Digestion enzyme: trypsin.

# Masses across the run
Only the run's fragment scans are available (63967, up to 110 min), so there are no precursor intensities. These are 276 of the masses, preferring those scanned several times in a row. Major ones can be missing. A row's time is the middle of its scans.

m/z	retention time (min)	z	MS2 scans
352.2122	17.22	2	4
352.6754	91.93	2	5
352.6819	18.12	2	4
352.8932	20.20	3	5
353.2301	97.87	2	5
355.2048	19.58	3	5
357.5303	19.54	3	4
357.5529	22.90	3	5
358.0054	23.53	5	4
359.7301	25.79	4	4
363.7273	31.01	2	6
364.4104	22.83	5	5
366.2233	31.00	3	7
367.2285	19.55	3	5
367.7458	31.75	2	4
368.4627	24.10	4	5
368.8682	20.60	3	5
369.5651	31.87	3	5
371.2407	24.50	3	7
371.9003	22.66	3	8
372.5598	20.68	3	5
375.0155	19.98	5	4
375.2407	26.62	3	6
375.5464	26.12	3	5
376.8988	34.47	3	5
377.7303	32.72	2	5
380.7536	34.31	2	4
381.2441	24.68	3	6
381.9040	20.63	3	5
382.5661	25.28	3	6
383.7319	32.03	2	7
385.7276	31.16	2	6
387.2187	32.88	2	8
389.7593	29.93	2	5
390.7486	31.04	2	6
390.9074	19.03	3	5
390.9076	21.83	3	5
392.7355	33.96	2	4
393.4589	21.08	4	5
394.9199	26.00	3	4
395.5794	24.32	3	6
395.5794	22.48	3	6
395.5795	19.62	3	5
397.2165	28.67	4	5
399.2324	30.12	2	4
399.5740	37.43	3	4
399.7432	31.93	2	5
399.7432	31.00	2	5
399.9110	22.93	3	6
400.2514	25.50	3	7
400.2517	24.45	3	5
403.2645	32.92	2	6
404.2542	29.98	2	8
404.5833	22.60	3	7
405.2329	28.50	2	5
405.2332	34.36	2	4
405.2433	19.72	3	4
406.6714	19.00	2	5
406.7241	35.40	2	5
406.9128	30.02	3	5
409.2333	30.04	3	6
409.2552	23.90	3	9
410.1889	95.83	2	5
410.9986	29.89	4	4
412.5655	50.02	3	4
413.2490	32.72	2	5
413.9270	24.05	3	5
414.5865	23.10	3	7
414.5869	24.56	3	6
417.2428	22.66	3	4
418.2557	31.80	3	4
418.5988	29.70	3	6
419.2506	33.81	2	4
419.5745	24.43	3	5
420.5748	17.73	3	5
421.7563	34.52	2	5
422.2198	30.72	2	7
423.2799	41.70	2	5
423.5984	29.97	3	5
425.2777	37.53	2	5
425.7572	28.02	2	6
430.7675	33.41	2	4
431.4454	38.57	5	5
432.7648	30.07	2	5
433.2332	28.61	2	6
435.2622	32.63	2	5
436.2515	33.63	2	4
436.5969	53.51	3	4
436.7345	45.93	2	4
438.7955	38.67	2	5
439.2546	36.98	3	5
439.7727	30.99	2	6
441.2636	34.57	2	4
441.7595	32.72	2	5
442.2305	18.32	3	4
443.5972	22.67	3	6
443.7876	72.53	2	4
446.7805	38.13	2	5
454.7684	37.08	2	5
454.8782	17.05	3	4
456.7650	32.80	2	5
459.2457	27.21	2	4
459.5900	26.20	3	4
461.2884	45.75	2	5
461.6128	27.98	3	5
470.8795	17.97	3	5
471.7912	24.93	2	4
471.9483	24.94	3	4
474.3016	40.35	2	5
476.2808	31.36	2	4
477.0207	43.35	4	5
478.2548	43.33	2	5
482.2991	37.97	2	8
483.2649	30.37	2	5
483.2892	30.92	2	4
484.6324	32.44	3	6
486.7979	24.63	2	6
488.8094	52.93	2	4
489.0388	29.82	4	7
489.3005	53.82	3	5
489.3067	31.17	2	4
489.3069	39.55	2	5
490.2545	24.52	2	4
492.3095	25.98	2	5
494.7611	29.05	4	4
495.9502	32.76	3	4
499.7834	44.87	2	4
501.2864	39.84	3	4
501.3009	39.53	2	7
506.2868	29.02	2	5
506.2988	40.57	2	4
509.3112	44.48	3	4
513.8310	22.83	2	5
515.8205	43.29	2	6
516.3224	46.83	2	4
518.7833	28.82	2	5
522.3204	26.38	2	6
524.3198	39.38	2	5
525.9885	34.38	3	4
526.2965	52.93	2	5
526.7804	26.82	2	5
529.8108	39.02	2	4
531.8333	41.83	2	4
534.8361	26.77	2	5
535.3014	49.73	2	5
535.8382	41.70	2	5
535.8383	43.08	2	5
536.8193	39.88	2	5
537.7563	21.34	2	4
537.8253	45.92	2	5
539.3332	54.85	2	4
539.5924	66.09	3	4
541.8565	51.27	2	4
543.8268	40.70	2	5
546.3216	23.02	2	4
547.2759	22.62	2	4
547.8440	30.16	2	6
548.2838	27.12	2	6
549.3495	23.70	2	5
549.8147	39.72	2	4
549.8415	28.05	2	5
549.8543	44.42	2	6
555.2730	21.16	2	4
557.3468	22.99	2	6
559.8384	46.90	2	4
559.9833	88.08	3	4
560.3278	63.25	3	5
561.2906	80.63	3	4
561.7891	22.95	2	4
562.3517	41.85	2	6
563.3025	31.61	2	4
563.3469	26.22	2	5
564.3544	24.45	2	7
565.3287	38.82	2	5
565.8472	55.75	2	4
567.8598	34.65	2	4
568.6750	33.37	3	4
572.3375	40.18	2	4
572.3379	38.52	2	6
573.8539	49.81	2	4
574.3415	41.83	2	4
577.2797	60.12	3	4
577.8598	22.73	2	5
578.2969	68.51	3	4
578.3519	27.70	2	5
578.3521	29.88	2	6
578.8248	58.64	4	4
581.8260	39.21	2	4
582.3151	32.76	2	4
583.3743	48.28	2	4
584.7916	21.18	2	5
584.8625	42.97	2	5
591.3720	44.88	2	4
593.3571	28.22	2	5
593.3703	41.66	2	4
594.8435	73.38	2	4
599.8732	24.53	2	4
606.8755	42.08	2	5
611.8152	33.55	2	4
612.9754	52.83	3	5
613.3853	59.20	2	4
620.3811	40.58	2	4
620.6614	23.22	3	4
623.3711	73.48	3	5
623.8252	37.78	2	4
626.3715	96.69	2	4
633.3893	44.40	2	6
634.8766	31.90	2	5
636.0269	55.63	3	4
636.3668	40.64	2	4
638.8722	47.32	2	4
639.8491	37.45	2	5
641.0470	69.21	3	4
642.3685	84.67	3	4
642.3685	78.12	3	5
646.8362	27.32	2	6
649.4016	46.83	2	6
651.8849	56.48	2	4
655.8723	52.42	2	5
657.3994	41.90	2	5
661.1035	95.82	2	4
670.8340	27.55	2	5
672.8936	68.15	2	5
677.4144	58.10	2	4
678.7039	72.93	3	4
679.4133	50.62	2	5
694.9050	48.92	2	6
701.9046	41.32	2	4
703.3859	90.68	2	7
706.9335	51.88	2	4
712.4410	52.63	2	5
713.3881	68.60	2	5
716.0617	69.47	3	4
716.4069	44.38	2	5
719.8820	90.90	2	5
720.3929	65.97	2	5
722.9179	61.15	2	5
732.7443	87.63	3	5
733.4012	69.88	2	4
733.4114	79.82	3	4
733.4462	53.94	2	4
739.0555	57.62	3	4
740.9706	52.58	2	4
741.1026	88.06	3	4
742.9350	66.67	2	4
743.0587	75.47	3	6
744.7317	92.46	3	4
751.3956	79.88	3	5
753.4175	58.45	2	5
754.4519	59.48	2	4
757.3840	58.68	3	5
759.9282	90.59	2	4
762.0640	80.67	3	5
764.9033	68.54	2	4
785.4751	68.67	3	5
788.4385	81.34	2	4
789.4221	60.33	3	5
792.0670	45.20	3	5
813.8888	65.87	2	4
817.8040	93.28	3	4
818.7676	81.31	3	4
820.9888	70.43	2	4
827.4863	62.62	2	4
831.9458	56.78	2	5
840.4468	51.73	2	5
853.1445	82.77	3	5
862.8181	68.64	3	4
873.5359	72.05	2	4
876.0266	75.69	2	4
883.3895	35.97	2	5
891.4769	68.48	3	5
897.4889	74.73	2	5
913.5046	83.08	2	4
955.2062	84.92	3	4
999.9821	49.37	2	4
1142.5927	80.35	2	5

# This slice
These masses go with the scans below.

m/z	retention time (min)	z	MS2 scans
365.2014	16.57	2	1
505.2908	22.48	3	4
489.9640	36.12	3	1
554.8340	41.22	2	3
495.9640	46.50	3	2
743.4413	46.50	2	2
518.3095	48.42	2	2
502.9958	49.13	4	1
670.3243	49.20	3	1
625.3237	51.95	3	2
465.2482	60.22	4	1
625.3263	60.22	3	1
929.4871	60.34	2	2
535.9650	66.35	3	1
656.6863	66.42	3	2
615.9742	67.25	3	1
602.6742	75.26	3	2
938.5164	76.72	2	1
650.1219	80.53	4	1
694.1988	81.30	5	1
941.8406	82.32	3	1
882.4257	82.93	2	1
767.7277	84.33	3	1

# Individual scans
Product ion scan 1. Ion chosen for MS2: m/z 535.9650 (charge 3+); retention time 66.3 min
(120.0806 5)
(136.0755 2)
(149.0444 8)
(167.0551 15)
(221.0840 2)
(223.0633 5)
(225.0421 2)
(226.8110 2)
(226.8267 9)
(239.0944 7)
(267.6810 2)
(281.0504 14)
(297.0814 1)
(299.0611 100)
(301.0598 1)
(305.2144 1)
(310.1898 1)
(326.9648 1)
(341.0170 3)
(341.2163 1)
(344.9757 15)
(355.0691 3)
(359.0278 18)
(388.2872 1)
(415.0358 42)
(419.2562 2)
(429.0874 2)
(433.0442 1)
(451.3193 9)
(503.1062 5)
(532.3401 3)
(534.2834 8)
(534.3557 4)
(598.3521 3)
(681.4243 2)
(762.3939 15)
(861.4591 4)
Peak annotations:
120.0806	Imm-F
305.2144	cleaved tag
419.2562	b(1)
451.3193	y(1)
534.2834	b(2)
534.3557	y(2)-CH4SO
598.3521	y(2)
681.4243	y(3)-CH4SO
762.3939	b(4)
861.4591	b(5)
Leading candidate: [TMTpro]-NDIDVFM[Oxidation]K[TMTpro] - 0.90

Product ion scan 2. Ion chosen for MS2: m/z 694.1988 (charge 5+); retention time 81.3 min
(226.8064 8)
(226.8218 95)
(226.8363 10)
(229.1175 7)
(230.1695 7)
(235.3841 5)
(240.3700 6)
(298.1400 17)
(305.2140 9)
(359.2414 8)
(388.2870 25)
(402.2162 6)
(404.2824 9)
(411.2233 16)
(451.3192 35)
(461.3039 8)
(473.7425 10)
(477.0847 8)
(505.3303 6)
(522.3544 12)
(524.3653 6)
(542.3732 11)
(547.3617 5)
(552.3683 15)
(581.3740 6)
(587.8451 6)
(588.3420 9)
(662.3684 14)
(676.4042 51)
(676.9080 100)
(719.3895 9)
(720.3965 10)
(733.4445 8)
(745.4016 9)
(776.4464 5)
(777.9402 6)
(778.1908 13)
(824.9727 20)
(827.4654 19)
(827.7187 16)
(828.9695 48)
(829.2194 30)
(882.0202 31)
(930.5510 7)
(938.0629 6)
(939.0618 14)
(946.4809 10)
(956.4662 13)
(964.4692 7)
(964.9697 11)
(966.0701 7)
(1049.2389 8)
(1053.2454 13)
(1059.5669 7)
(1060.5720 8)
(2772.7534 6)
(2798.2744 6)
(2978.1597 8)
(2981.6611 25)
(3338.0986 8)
Peak annotations: no ion series assigned
Leading candidate: unassigned

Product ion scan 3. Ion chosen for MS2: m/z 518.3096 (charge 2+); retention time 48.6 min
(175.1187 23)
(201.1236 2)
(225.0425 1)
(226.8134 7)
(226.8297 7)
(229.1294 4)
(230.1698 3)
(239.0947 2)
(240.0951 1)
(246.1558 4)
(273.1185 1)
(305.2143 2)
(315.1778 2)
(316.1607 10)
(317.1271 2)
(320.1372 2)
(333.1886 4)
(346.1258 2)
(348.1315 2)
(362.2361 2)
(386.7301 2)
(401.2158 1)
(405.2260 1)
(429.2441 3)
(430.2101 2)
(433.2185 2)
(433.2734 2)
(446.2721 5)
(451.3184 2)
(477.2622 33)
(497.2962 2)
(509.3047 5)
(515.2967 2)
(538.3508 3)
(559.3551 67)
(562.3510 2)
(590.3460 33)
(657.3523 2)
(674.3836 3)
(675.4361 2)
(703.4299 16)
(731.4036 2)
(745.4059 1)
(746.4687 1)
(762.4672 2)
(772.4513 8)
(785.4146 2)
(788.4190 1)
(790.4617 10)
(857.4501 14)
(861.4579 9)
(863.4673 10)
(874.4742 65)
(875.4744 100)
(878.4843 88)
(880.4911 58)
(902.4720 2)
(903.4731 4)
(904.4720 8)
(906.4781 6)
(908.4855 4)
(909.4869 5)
Peak annotations:
175.1187	y(1)
229.1294	y(2)-NH3
246.1558	y(2)
305.2143	cleaved tag
315.1778	y(3)-H2O
316.1607	y(3)-NH3
333.1886	y(3)
362.2361	b(1)
429.2441	y(4)-NH3
446.2721	y(4)
477.2622	b(2)
509.3047	precursor-H2O²⁺
559.3551	y(5)
562.3510	a(3)
590.3460	b(3)
657.3523	y(6)-NH3
674.3836	y(6)
675.4361	a(4)
703.4299	b(4)
762.4672	a(5)
772.4513	b(5)-H2O
790.4617	b(5)
Leading candidate: [TMTpro]-GDILSAR - 0.99

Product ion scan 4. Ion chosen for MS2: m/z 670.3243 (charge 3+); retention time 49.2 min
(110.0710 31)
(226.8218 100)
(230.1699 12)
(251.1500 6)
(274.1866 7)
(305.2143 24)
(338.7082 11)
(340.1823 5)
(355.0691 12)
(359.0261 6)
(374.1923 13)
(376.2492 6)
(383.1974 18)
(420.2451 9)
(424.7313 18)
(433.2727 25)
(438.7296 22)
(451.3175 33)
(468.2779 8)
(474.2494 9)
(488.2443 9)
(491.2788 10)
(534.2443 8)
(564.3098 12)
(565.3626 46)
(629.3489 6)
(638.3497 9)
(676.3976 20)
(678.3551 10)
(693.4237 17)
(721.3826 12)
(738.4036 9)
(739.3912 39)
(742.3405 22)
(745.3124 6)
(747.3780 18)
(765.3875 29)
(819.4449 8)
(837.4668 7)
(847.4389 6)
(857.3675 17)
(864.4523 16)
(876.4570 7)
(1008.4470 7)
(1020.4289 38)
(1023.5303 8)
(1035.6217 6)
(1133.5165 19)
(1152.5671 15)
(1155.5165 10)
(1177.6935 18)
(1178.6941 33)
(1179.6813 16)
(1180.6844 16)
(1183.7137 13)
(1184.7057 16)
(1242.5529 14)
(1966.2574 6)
Peak annotations:
110.0710	Imm-H
305.2143	cleaved tag
438.7296	b(5)²⁺
491.2788	b(2)
534.2443	y(4)
638.3497	b(3)
721.3826	b(4)-H2O
739.3912	b(4)
742.3405	y(6)
857.3675	y(7)
876.4570	b(5)
1020.4289	y(8)
1133.5165	y(9)
Leading candidate: [TMTpro]-EGFTHIYDAHNNMR - 0.99
Another precursor seems to contribute: [TMTpro]-QMNSVTGEYQNK[TMTpro] (3+), giving y(1) 451.3175, b(2) 564.3098, y(2) 565.3626, b(3) 678.3551, y(3) 693.4237, b(4) 765.3875, b(5) 864.4523

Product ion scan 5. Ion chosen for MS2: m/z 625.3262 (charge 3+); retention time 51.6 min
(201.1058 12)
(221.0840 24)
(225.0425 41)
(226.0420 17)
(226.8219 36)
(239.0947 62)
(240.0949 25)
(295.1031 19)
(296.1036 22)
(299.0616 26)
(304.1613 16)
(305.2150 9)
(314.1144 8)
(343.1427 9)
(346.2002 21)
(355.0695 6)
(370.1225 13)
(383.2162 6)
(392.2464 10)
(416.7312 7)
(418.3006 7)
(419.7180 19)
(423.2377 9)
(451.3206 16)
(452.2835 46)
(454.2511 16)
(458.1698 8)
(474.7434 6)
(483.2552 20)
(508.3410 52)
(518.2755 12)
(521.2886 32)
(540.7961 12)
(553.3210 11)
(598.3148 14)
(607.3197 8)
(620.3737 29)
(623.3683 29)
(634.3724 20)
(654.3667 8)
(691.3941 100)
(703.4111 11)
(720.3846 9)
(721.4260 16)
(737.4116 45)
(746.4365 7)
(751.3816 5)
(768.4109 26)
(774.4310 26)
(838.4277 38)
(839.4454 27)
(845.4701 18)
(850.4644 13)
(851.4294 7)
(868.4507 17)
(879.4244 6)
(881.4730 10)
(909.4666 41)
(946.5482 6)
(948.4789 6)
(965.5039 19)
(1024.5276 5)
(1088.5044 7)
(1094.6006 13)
Peak annotations:
305.2150	cleaved tag
343.1427	internal PMN
392.2464	b(1)
451.3206	y(1)
458.1698	internal PMND
474.7434	y(6)-NH3²⁺
483.2552	y(6)²⁺
508.3410	y(2)
521.2886	b(2)
623.3683	y(3)
634.3724	b(3)
691.3941	b(4)
720.3846	y(4)-NH3
737.4116	y(4)
774.4310	b(5)-CH4SO
838.4277	b(5)
845.4701	b(6)-CH4SO
851.4294	y(5)-NH3
868.4507	y(5)
881.4730	a(6)
909.4666	b(6)
948.4789	y(6)-NH3
965.5039	y(6)
Leading candidate: [TMTpro]-SELGM[Oxidation]APMNDGK[TMTpro] - 0.99
Another precursor seems to contribute: [TMTpro]-FPATENAANTVAHAR (3+), giving y(3) 383.2162, y(4) 454.2511, y(5) 553.3210, b(3) 620.3737, y(6) 654.3667, y(7) 768.4109, y(8) 839.4454, b(5) 850.4644, y(10) 1024.5276

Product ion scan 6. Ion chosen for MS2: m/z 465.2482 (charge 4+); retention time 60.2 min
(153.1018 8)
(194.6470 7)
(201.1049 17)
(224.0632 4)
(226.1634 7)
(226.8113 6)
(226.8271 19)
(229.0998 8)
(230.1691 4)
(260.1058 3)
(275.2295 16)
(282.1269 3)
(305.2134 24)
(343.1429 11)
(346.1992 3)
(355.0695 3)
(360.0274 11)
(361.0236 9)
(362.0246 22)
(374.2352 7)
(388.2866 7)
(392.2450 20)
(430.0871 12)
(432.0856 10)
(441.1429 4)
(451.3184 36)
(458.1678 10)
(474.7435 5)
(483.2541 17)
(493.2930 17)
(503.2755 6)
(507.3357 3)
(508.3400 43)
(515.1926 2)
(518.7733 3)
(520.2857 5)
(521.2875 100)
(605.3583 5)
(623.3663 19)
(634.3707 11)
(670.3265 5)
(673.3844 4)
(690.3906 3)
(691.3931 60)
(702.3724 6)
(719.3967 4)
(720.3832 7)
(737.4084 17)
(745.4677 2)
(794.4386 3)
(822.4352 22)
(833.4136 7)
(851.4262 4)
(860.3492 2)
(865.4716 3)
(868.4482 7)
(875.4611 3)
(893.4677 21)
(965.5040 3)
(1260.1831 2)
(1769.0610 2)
Compared with scan 5, the neutral mass is about 15.99 Da lighter. Recurring here: that scan's b(4), y(1), y(2), y(3), y(4), y(5), y(6) and y(6)²⁺. Shifted by that mass: scan 5's b(5) to 822.4352, b(6) to 893.4677.
Peak annotations:
201.1049	internal PM-CO
226.1634	y(1)²⁺
229.0998	internal PM
260.1058	internal GMA
305.2134	cleaved tag
343.1429	internal PMN
392.2450	b(1)
451.3184	y(1)
458.1678	internal PMND
474.7435	y(6)-NH3²⁺
483.2541	y(6)²⁺
493.2930	a(2)
503.2755	b(2)-H2O
508.3400	y(2)
515.1926	internal PMNDG
518.7733	y(7)²⁺
521.2875	b(2)
605.3583	y(3)-H2O
623.3663	y(3)
634.3707	b(3)
673.3844	b(4)-H2O
691.3931	b(4)
719.3967	y(4)-H2O
720.3832	y(4)-NH3
737.4084	y(4)
794.4386	a(5)
822.4352	b(5)
851.4262	y(5)-NH3
865.4716	a(6)
868.4482	y(5)
875.4611	b(6)-H2O
893.4677	b(6)
965.5040	y(6)
Leading candidate: [TMTpro]-SELGMAPMNDGK[TMTpro] - 0.99

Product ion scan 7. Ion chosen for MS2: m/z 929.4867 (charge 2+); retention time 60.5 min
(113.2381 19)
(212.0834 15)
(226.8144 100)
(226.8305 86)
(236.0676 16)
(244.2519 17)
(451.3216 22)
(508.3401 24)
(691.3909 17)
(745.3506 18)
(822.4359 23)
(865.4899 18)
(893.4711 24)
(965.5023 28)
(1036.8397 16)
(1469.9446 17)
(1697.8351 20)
Same neutral mass as scan 6, at another charge and at about the same time. Shared peaks include scan 6's b(4), b(5), b(6), y(1), y(2) and y(6).
Peak annotations:
451.3216	y(1)
508.3401	y(2)
691.3909	b(4)
822.4359	b(5)
893.4711	b(6)
965.5023	y(6)
Leading candidate: [TMTpro]-SELGMAPMNDGK[TMTpro] - 0.90

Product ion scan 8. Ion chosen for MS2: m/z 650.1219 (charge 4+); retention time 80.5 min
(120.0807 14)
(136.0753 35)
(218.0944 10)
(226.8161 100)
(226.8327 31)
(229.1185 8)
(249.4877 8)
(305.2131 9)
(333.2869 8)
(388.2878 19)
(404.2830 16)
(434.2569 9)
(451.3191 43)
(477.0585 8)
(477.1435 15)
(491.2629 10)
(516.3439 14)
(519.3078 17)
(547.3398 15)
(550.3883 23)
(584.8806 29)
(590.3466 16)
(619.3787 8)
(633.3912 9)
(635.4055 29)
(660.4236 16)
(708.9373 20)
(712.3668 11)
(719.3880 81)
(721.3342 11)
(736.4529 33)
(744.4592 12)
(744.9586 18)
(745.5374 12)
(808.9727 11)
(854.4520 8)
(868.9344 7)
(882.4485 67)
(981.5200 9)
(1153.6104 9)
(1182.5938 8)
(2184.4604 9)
Peak annotations:
120.0807	Imm-F
136.0753	Imm-Y
229.1185	internal VE
305.2131	cleaved tag
404.2830	b(1)
451.3191	y(1)
519.3078	b(2)
550.3883	y(2)
584.8806	y(5)²⁺
590.3466	b(3)
635.4055	y(6)²⁺
708.9373	y(7)²⁺
719.3880	b(4)
736.4529	y(4)
744.4592	y(8)²⁺
744.9586	y(8)²⁺ 13C
808.9727	y(9)²⁺
854.4520	a(5)
882.4485	b(5)
981.5200	b(6)
Leading candidate: [TMTpro]-VN[Deamidated]AEYVEAFTK[TMTpro]GEVK[TMTpro] - 0.99

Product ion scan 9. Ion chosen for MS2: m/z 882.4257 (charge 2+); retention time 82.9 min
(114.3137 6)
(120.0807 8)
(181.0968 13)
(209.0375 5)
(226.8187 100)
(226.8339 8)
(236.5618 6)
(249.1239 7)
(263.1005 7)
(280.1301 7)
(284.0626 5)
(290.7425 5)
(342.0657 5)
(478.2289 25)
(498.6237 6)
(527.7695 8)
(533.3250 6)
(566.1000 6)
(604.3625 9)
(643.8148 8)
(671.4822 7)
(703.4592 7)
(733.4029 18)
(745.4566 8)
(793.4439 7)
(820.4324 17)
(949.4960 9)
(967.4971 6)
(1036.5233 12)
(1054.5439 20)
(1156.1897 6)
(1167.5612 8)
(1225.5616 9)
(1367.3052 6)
Peak annotations:
120.0807	Imm-F
263.1005	y(2)-NH3
280.1301	y(2)
478.2289	y(4)
533.3250	b(2)
604.3625	b(3)
733.4029	b(4)
820.4324	b(5)
949.4960	b(6)-H2O
967.4971	b(6)
1036.5233	b(7)-H2O
1054.5439	b(7)
1167.5612	b(8)-H2O
Leading candidate: [TMTpro]-IDAESFSMTPTFN - 0.99

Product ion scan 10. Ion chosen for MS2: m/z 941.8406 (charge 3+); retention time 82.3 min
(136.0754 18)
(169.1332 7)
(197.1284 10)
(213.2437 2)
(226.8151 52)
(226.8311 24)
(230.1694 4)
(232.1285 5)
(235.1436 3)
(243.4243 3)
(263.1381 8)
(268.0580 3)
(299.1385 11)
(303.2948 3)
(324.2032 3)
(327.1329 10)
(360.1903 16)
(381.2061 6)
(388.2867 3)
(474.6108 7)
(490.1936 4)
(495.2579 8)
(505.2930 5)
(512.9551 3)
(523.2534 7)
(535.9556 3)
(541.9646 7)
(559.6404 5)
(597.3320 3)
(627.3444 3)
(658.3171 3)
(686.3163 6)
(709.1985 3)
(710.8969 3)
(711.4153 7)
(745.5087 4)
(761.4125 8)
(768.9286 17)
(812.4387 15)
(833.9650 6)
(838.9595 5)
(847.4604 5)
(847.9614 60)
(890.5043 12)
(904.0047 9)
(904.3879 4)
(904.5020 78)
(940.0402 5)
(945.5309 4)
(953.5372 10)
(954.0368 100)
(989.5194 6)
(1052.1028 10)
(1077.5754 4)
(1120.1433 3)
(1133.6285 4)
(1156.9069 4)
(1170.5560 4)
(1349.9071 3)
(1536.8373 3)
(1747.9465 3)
Peak annotations:
136.0754	Imm-Y
169.1332	internal VP-CO
197.1284	internal VP
232.1285	y(2)
235.1436	internal VY-CO
263.1381	internal VY
299.1385	internal YY-CO
327.1329	internal YY
360.1903	internal PVY
490.1936	internal YYY
505.2930	b(2)
523.2534	internal PVYY
686.3163	internal PVYYY
711.4153	b(7)²⁺
761.4125	b(4)
768.9286	b(8)²⁺
812.4387	b(9)²⁺
838.9595	b(10)-H2O²⁺
847.9614	b(10)²⁺
904.5020	b(11)²⁺
945.5309	b(12)-NH3²⁺
954.0368	b(12)²⁺
989.5194	b(6)
1052.1028	b(14)²⁺
1133.6285	b(15)²⁺
1536.8373	b(8)
Leading candidate: [TMTpro]-AEQQLDK[TMTpro]DSAIVPVYYYVN - 0.99

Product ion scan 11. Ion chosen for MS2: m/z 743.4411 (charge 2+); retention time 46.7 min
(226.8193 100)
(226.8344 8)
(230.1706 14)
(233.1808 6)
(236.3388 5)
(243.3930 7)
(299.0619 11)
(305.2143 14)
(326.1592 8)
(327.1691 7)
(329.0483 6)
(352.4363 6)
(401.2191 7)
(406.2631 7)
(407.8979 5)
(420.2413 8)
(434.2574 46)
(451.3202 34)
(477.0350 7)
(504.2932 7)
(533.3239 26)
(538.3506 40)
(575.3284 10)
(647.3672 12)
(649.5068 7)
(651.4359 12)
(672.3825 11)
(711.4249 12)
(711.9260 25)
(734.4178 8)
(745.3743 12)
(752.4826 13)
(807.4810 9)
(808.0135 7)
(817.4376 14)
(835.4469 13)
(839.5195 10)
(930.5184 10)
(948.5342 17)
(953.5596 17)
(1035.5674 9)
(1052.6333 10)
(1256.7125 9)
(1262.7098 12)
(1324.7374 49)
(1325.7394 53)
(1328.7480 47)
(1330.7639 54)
Peak annotations:
305.2143	cleaved tag
406.2631	a(1)
434.2574	b(1)
451.3202	y(1)
533.3239	b(2)
538.3506	y(2)
647.3672	b(3)
651.4359	y(3)
752.4826	y(4)
817.4376	b(5)-H2O
835.4469	b(5)
839.5195	y(5)
930.5184	b(6)-H2O
948.5342	b(6)
953.5596	y(6)
1035.5674	b(7)
1052.6333	y(7)
Leading candidate: [TMTpro]-EVNSTISK[TMTpro] - 0.99

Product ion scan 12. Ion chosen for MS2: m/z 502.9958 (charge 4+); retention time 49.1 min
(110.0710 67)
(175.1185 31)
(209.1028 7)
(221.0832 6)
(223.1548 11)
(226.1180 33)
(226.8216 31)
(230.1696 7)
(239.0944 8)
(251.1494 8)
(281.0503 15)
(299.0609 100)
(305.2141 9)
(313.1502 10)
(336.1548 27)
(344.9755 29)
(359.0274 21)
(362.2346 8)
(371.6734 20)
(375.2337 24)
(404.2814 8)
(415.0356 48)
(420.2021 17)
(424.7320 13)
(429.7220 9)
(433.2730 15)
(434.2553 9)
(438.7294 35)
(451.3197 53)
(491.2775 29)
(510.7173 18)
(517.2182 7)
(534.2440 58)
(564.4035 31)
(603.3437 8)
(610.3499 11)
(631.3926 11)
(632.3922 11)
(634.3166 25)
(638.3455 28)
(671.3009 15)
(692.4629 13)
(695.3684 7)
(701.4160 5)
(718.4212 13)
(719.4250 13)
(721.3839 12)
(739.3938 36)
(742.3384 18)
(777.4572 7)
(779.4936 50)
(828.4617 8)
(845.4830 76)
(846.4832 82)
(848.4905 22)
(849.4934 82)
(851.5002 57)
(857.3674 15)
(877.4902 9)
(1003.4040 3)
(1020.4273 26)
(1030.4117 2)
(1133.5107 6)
The same neutral mass as scan 4, at another charge and at about the same time. Shared peaks include that scan's b(3), b(4), b(5)²⁺, y(4), y(6), y(7), y(8) and y(9).
Peak annotations:
110.0710	Imm-H
175.1185	y(1)
305.2141	cleaved tag
336.1548	y(5)²⁺
371.6734	y(6)²⁺
420.2021	y(3)
429.7220	b(5)-H2O²⁺
434.2553	b(1)
438.7294	b(5)²⁺
491.2775	b(2)
510.7173	y(8)²⁺
517.2182	y(4)-NH3
534.2440	y(4)
610.3499	a(3)
634.3166	b(8)²⁺
638.3455	b(3)
671.3009	y(5)
721.3839	b(4)-H2O
739.3938	b(4)
742.3384	y(6)
857.3674	y(7)
1003.4040	y(8)-NH3
1020.4273	y(8)
1133.5107	y(9)
Leading candidate: [TMTpro]-EGFTHIYDAHNNMR - 0.99

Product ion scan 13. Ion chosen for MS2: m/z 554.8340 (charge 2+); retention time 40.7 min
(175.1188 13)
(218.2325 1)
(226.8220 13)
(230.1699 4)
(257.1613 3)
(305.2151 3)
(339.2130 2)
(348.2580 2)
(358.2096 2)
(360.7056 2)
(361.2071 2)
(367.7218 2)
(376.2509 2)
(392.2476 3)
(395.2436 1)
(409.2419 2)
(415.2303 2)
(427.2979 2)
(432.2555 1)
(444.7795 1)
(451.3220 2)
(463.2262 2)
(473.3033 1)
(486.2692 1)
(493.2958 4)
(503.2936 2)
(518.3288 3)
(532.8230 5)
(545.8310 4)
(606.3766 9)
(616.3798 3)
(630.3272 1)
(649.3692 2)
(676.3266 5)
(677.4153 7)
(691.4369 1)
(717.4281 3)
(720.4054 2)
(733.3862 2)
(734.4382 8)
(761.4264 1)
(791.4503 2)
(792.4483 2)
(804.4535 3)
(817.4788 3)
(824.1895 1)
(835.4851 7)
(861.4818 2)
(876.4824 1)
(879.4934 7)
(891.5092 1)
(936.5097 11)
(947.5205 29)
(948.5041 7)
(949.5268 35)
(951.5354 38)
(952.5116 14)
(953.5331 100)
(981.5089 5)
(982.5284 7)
Peak annotations:
175.1188	y(1)
257.1613	y(2)-NH3
305.2151	cleaved tag
358.2096	y(3)-NH3
392.2476	b(1)
415.2303	y(4)-NH3
432.2555	y(4)
486.2692	y(5)-NH3
493.2958	b(2)
503.2936	y(5)
545.8310	precursor-H2O²⁺
606.3766	b(3)
616.3798	y(6)
677.4153	b(4)
717.4281	y(7)
734.4382	b(5)
817.4788	b(6)-H2O
835.4851	b(6)
Leading candidate: [TMTpro]-STLAGTVR - 0.99

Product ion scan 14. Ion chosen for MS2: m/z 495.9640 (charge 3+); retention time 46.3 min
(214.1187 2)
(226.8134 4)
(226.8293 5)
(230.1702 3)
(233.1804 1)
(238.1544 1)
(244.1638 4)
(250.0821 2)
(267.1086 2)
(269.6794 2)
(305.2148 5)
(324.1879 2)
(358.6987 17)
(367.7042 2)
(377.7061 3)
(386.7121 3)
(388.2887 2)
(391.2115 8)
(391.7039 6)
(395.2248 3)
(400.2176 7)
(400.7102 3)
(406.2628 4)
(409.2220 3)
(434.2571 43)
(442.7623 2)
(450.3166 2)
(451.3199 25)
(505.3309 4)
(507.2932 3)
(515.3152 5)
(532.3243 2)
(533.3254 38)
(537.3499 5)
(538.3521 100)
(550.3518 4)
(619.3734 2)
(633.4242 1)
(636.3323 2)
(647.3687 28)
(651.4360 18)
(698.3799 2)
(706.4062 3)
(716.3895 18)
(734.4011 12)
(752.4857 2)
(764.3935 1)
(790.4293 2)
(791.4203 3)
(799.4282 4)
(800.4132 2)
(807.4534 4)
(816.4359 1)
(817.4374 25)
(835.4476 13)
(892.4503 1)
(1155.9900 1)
The same neutral mass as scan 11, in a different charge state and at about the same time. Shared peaks include that scan's b(1), b(2), b(3), b(5), y(1), y(2), y(3) and y(4).
Peak annotations:
214.1187	internal VN
269.6794	y(2)²⁺
305.2148	cleaved tag
406.2628	a(1)
434.2571	b(1)
451.3199	y(1)
505.3309	a(2)
515.3152	b(2)-H2O
533.3254	b(2)
538.3521	y(2)
619.3734	a(3)
633.4242	y(3)-H2O
647.3687	b(3)
651.4360	y(3)
706.4062	a(4)
716.3895	b(4)-H2O
734.4011	b(4)
752.4857	y(4)
807.4534	a(5)
817.4374	b(5)-H2O
835.4476	b(5)
Leading candidate: [TMTpro]-EVNSTISK[TMTpro] - 0.99

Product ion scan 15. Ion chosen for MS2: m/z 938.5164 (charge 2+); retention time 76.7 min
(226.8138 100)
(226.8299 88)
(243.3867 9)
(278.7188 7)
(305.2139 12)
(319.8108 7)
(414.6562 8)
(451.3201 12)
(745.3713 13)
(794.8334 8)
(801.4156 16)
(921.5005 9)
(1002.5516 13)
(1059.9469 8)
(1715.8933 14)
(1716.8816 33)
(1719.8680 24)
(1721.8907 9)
Peak annotations: no ion series assigned
Leading candidate: no peptide assigned

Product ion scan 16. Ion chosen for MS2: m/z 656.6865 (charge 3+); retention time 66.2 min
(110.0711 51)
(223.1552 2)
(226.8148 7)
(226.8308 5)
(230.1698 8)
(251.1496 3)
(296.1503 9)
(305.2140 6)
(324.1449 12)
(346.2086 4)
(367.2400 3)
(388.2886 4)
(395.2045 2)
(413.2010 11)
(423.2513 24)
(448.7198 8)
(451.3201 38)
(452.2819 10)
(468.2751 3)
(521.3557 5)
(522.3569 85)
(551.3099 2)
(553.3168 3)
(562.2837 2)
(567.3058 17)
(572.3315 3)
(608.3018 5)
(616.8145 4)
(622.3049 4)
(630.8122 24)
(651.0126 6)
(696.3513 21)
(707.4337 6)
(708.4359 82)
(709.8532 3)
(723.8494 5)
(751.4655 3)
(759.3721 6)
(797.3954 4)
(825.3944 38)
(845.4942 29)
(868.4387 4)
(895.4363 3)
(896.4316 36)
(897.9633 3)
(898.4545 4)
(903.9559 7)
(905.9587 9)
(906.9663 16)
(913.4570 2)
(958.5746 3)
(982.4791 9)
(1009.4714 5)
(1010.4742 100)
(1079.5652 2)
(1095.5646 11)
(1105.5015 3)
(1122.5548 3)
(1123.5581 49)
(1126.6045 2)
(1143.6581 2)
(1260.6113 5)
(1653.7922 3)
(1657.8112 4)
Peak annotations:
110.0711	Imm-H
223.1552	internal IH-CO
251.1496	internal IH
296.1503	internal HW-CO
305.2140	cleaved tag
324.1449	internal HW
346.2086	y(3)-NH3²⁺
423.2513	y(4)²⁺
451.3201	y(1)
452.2819	b(1)
522.3569	y(2)
567.3058	b(2)
572.3315	y(7)²⁺
622.3049	b(8)-NH3²⁺
630.8122	b(8)²⁺
651.0126	precursor-NH3³⁺
696.3513	b(3)
708.4359	y(3)
723.8494	b(9)²⁺
759.3721	b(10)²⁺
797.3954	a(4)
825.3944	b(4)
845.4942	y(4)
868.4387	a(5)
896.4316	b(5)
958.5746	y(5)
982.4791	a(6)
1010.4742	b(6)
1095.5646	a(7)
1123.5581	b(7)
1143.6581	y(7)
1260.6113	b(8)
Leading candidate: [TMTpro]-FDEEANIHWAK[TMTpro] - 0.99

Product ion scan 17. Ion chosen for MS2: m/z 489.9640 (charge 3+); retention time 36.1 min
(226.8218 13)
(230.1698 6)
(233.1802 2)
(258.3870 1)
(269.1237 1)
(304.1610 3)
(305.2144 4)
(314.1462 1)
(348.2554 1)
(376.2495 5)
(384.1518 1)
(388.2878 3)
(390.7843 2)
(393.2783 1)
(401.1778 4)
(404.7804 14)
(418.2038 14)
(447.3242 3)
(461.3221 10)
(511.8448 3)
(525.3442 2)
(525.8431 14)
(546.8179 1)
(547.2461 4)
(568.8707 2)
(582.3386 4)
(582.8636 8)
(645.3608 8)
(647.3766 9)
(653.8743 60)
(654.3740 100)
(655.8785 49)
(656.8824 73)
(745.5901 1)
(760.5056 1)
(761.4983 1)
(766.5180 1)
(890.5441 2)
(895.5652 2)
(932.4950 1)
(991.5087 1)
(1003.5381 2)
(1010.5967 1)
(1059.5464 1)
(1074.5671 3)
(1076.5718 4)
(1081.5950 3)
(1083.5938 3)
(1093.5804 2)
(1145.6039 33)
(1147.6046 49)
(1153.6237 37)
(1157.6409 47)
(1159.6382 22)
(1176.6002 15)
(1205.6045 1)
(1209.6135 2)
Peak annotations:
304.1610	y(2)
305.2144	cleaved tag
348.2554	a(1)
376.2495	b(1)
401.1778	y(3)-NH3
404.7804	b(2)²⁺
418.2038	y(3)
461.3221	b(3)²⁺
525.8431	b(4)²⁺
546.8179	y(6)²⁺
547.2461	y(4)
582.8636	b(5)²⁺
Leading candidate: [TMTpro]-AK[TMTpro]LENER - 0.90

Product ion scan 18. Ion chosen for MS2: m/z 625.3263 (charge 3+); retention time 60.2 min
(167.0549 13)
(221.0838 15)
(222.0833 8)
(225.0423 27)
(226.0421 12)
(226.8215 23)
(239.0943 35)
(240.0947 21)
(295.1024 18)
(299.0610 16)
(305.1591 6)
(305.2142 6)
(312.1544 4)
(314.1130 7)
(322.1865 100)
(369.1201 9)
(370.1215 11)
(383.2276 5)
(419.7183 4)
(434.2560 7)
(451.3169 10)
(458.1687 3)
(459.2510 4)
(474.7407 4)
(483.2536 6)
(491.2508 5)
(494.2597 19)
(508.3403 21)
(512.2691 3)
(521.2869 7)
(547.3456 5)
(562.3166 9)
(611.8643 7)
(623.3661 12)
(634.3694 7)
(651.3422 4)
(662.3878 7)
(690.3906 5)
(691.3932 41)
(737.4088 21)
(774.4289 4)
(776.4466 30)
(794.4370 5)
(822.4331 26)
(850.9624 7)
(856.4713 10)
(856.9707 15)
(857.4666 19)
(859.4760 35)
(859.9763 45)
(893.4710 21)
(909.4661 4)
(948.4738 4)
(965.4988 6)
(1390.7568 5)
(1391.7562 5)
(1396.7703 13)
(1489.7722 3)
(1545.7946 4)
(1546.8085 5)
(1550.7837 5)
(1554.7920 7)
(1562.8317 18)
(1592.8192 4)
The same precursor as scan 5, but 9 min later. A modification may sit on another residue here, which would move the fragments between the two sites. The peaks in common include scan 5's b(2), b(3), b(4), y(1), y(2), y(3) and y(4).
Peak annotations:
305.2142	cleaved tag
451.3169	y(1)
459.2510	y(6)-CH4SO²⁺
491.2508	y(6)²⁺
508.3403	y(2)
521.2869	b(2)
623.3661	y(3)
634.3694	b(3)
691.3932	b(4)
737.4088	y(4)
794.4370	a(5)
822.4331	b(5)
893.4710	b(6)
Leading candidate: [TMTpro]-SELGMAPM[Oxidation]NDGK[TMTpro] - 0.60; [TMTpro]-SELGM[Oxidation]APMNDGK[TMTpro] - 0.40
The site of the modification is ambiguous.

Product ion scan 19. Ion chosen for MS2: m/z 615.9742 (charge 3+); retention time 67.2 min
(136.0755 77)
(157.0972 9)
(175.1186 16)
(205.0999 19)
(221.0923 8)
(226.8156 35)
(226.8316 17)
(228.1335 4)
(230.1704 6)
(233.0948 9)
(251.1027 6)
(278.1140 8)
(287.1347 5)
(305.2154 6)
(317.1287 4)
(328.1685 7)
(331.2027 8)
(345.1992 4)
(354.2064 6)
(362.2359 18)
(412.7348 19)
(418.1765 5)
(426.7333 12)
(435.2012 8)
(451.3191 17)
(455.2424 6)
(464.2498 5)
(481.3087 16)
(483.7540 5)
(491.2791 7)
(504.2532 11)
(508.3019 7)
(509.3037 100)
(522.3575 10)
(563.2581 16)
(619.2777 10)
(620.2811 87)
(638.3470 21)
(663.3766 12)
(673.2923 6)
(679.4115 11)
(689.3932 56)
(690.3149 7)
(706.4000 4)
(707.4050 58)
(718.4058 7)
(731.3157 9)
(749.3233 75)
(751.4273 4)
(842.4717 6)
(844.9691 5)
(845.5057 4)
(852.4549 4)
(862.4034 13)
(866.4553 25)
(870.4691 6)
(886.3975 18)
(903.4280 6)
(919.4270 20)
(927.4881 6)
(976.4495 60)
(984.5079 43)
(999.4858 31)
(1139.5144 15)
Peak annotations:
136.0755	Imm-Y
175.1186	y(1)
221.0923	internal YG
228.1335	internal GGL
278.1140	internal YGG
287.1347	y(2)-NH3
305.2154	cleaved tag
317.1287	internal GGAM
362.2359	b(1)
418.1765	y(3)-NH3
435.2012	y(3)
481.3087	a(2)
509.3037	b(2)
563.2581	y(5)
620.2811	y(6)
679.4115	a(4)
689.3932	b(4)-H2O
707.4050	b(4)
731.3157	y(7)-H2O
749.3233	y(7)
842.4717	a(5)
852.4549	b(5)-H2O
862.4034	y(8)
870.4691	b(5)
919.4270	y(9)
927.4881	b(6)
976.4495	y(10)
984.5079	b(7)
1139.5144	y(11)
Leading candidate: [TMTpro]-GFPTYGGLEGGAMER - 0.99

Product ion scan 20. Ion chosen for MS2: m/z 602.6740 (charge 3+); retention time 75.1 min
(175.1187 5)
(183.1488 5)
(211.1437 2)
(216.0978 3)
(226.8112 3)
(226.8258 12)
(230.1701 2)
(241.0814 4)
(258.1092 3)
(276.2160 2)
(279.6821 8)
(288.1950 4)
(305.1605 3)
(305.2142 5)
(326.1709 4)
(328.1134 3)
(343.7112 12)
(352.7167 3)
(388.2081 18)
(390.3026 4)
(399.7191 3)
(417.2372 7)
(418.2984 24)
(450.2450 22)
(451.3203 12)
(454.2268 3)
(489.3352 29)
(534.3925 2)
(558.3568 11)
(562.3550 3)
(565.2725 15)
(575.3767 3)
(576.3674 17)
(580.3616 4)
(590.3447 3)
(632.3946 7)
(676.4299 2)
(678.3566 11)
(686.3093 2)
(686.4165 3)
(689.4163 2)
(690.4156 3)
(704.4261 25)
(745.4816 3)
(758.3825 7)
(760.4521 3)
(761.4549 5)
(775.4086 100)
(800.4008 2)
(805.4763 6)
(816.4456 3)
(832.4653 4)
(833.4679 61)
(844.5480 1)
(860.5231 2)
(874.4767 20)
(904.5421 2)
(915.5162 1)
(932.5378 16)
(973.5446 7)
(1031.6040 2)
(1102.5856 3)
Peak annotations:
175.1187	y(1)
183.1488	internal PL-CO
211.1437	internal PL
216.0978	internal SQ
258.1092	internal QE
305.1605	y(2)-NH3
305.2142	cleaved tag
326.1709	internal PLD
388.2081	y(6)²⁺
390.3026	a(1)
418.2984	b(1)
450.2450	y(3)
454.2268	internal PLDQ
489.3352	b(2)
558.3568	b(3)-H2O
565.2725	y(4)
576.3674	b(3)
676.4299	a(4)
678.3566	y(5)
686.4165	b(4)-H2O
704.4261	b(4)
758.3825	y(6)-NH3
775.4086	y(6)
805.4763	a(5)
816.4456	b(5)-NH3
833.4679	b(5)
874.4767	y(7)
904.5421	a(6)
915.5162	b(6)-NH3
932.5378	b(6)
973.5446	y(8)
1031.6040	b(7)
1102.5856	y(9)
Leading candidate: [TMTpro]-IASQEVVPLDQFR - 0.99

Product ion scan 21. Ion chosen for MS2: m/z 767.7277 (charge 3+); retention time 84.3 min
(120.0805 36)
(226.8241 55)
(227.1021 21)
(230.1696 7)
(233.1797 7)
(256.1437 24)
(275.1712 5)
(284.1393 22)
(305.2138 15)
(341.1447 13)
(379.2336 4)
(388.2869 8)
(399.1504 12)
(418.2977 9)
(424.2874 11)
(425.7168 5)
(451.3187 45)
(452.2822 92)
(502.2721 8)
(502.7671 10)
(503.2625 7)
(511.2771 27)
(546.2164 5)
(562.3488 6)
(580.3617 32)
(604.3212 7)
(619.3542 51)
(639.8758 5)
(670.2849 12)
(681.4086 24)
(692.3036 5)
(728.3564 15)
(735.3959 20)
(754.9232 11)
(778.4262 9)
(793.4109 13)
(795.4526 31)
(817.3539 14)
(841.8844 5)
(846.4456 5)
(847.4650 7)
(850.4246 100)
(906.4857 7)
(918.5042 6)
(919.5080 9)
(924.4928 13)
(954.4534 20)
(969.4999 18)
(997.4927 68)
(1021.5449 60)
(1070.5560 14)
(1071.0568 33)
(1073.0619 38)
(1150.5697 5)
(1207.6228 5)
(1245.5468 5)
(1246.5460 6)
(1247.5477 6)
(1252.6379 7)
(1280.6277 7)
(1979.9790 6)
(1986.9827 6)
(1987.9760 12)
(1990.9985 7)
Peak annotations:
120.0805	Imm-F
227.1021	internal PE
256.1437	internal PW-CO
284.1393	internal PW
305.2138	cleaved tag
341.1447	internal PEN
399.1504	internal PADD
424.2874	a(1)
451.3187	y(1)
452.2822	b(1)
502.2721	y(6)-H2O²⁺
502.7671	y(6)-NH3²⁺
511.2771	y(6)²⁺
546.2164	internal PADDF
562.3488	y(2)-H2O
580.3617	y(2)
604.3212	y(7)²⁺
681.4086	y(3)
735.3959	b(4)
778.4262	y(4)-NH3
795.4526	y(4)
850.4246	b(5)
906.4857	y(5)-H2O
924.4928	y(5)
969.4999	a(6)
997.4927	b(6)
1021.5449	y(6)
1207.6228	y(7)
1280.6277	b(8)
Leading candidate: [TMTpro]-FPADDFPWPENTEK[TMTpro] - 0.99

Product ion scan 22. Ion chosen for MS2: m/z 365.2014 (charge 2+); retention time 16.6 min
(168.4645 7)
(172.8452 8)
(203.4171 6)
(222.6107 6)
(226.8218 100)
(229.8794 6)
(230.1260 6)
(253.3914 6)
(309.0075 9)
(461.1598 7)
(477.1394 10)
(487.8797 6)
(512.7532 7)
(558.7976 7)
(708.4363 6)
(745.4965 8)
Peak annotations: no ion series assigned
Leading candidate: unidentified

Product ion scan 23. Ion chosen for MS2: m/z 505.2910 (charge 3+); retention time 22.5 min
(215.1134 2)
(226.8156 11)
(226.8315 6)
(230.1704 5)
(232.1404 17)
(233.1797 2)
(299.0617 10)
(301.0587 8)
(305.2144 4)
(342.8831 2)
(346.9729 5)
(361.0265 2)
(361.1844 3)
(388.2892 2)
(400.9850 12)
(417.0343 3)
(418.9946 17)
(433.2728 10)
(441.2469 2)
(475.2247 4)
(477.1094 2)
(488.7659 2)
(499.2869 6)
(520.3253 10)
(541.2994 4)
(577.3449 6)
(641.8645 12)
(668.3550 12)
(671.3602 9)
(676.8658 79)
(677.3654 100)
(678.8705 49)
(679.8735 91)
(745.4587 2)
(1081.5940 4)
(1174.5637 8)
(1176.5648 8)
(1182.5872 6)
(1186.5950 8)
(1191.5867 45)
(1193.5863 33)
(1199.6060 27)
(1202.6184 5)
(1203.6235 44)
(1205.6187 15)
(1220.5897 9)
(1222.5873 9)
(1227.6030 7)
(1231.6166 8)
Peak annotations:
215.1134	y(2)-NH3
232.1404	y(2)
305.2144	cleaved tag
361.1844	y(3)
433.2728	b(1)
475.2247	y(4)
499.2869	precursor-H2O³⁺
520.3253	b(4)²⁺
541.2994	y(7)²⁺
577.3449	b(5)²⁺
641.8645	b(6)²⁺
1081.5940	y(7)
Leading candidate: [TMTpro]-QSSK[TMTpro]NEGR - 0.90

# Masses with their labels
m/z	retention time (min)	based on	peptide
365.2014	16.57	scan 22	no label
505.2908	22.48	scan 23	[TMTpro]-QSSK[TMTpro]NEGR
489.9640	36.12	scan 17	[TMTpro]-AK[TMTpro]LENER
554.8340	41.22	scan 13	[TMTpro]-STLAGTVR
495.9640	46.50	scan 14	[TMTpro]-EVNSTISK[TMTpro]
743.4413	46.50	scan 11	[TMTpro]-EVNSTISK[TMTpro]
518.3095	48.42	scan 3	[TMTpro]-GDILSAR
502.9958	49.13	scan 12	[TMTpro]-EGFTHIYDAHNNMR
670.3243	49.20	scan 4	[TMTpro]-EGFTHIYDAHNNMR
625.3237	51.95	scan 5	[TMTpro]-SELGM[Oxidation]APMNDGK[TMTpro]
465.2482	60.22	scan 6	[TMTpro]-SELGMAPMNDGK[TMTpro]
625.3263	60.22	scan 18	[TMTpro]-SELGMAPM[Oxidation]NDGK[TMTpro] (site uncertain)
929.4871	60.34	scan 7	[TMTpro]-SELGMAPMNDGK[TMTpro]
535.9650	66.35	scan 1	[TMTpro]-NDIDVFM[Oxidation]K[TMTpro]
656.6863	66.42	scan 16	[TMTpro]-FDEEANIHWAK[TMTpro]
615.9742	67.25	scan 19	[TMTpro]-GFPTYGGLEGGAMER
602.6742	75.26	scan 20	[TMTpro]-IASQEVVPLDQFR
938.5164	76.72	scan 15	no label
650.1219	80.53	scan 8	[TMTpro]-VN[Deamidated]AEYVEAFTK[TMTpro]GEVK[TMTpro]
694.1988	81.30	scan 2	no label
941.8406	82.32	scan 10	[TMTpro]-AEQQLDK[TMTpro]DSAIVPVYYYVN
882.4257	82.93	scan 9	[TMTpro]-IDAESFSMTPTFN
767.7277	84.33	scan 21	[TMTpro]-FPADDFPWPENTEK[TMTpro]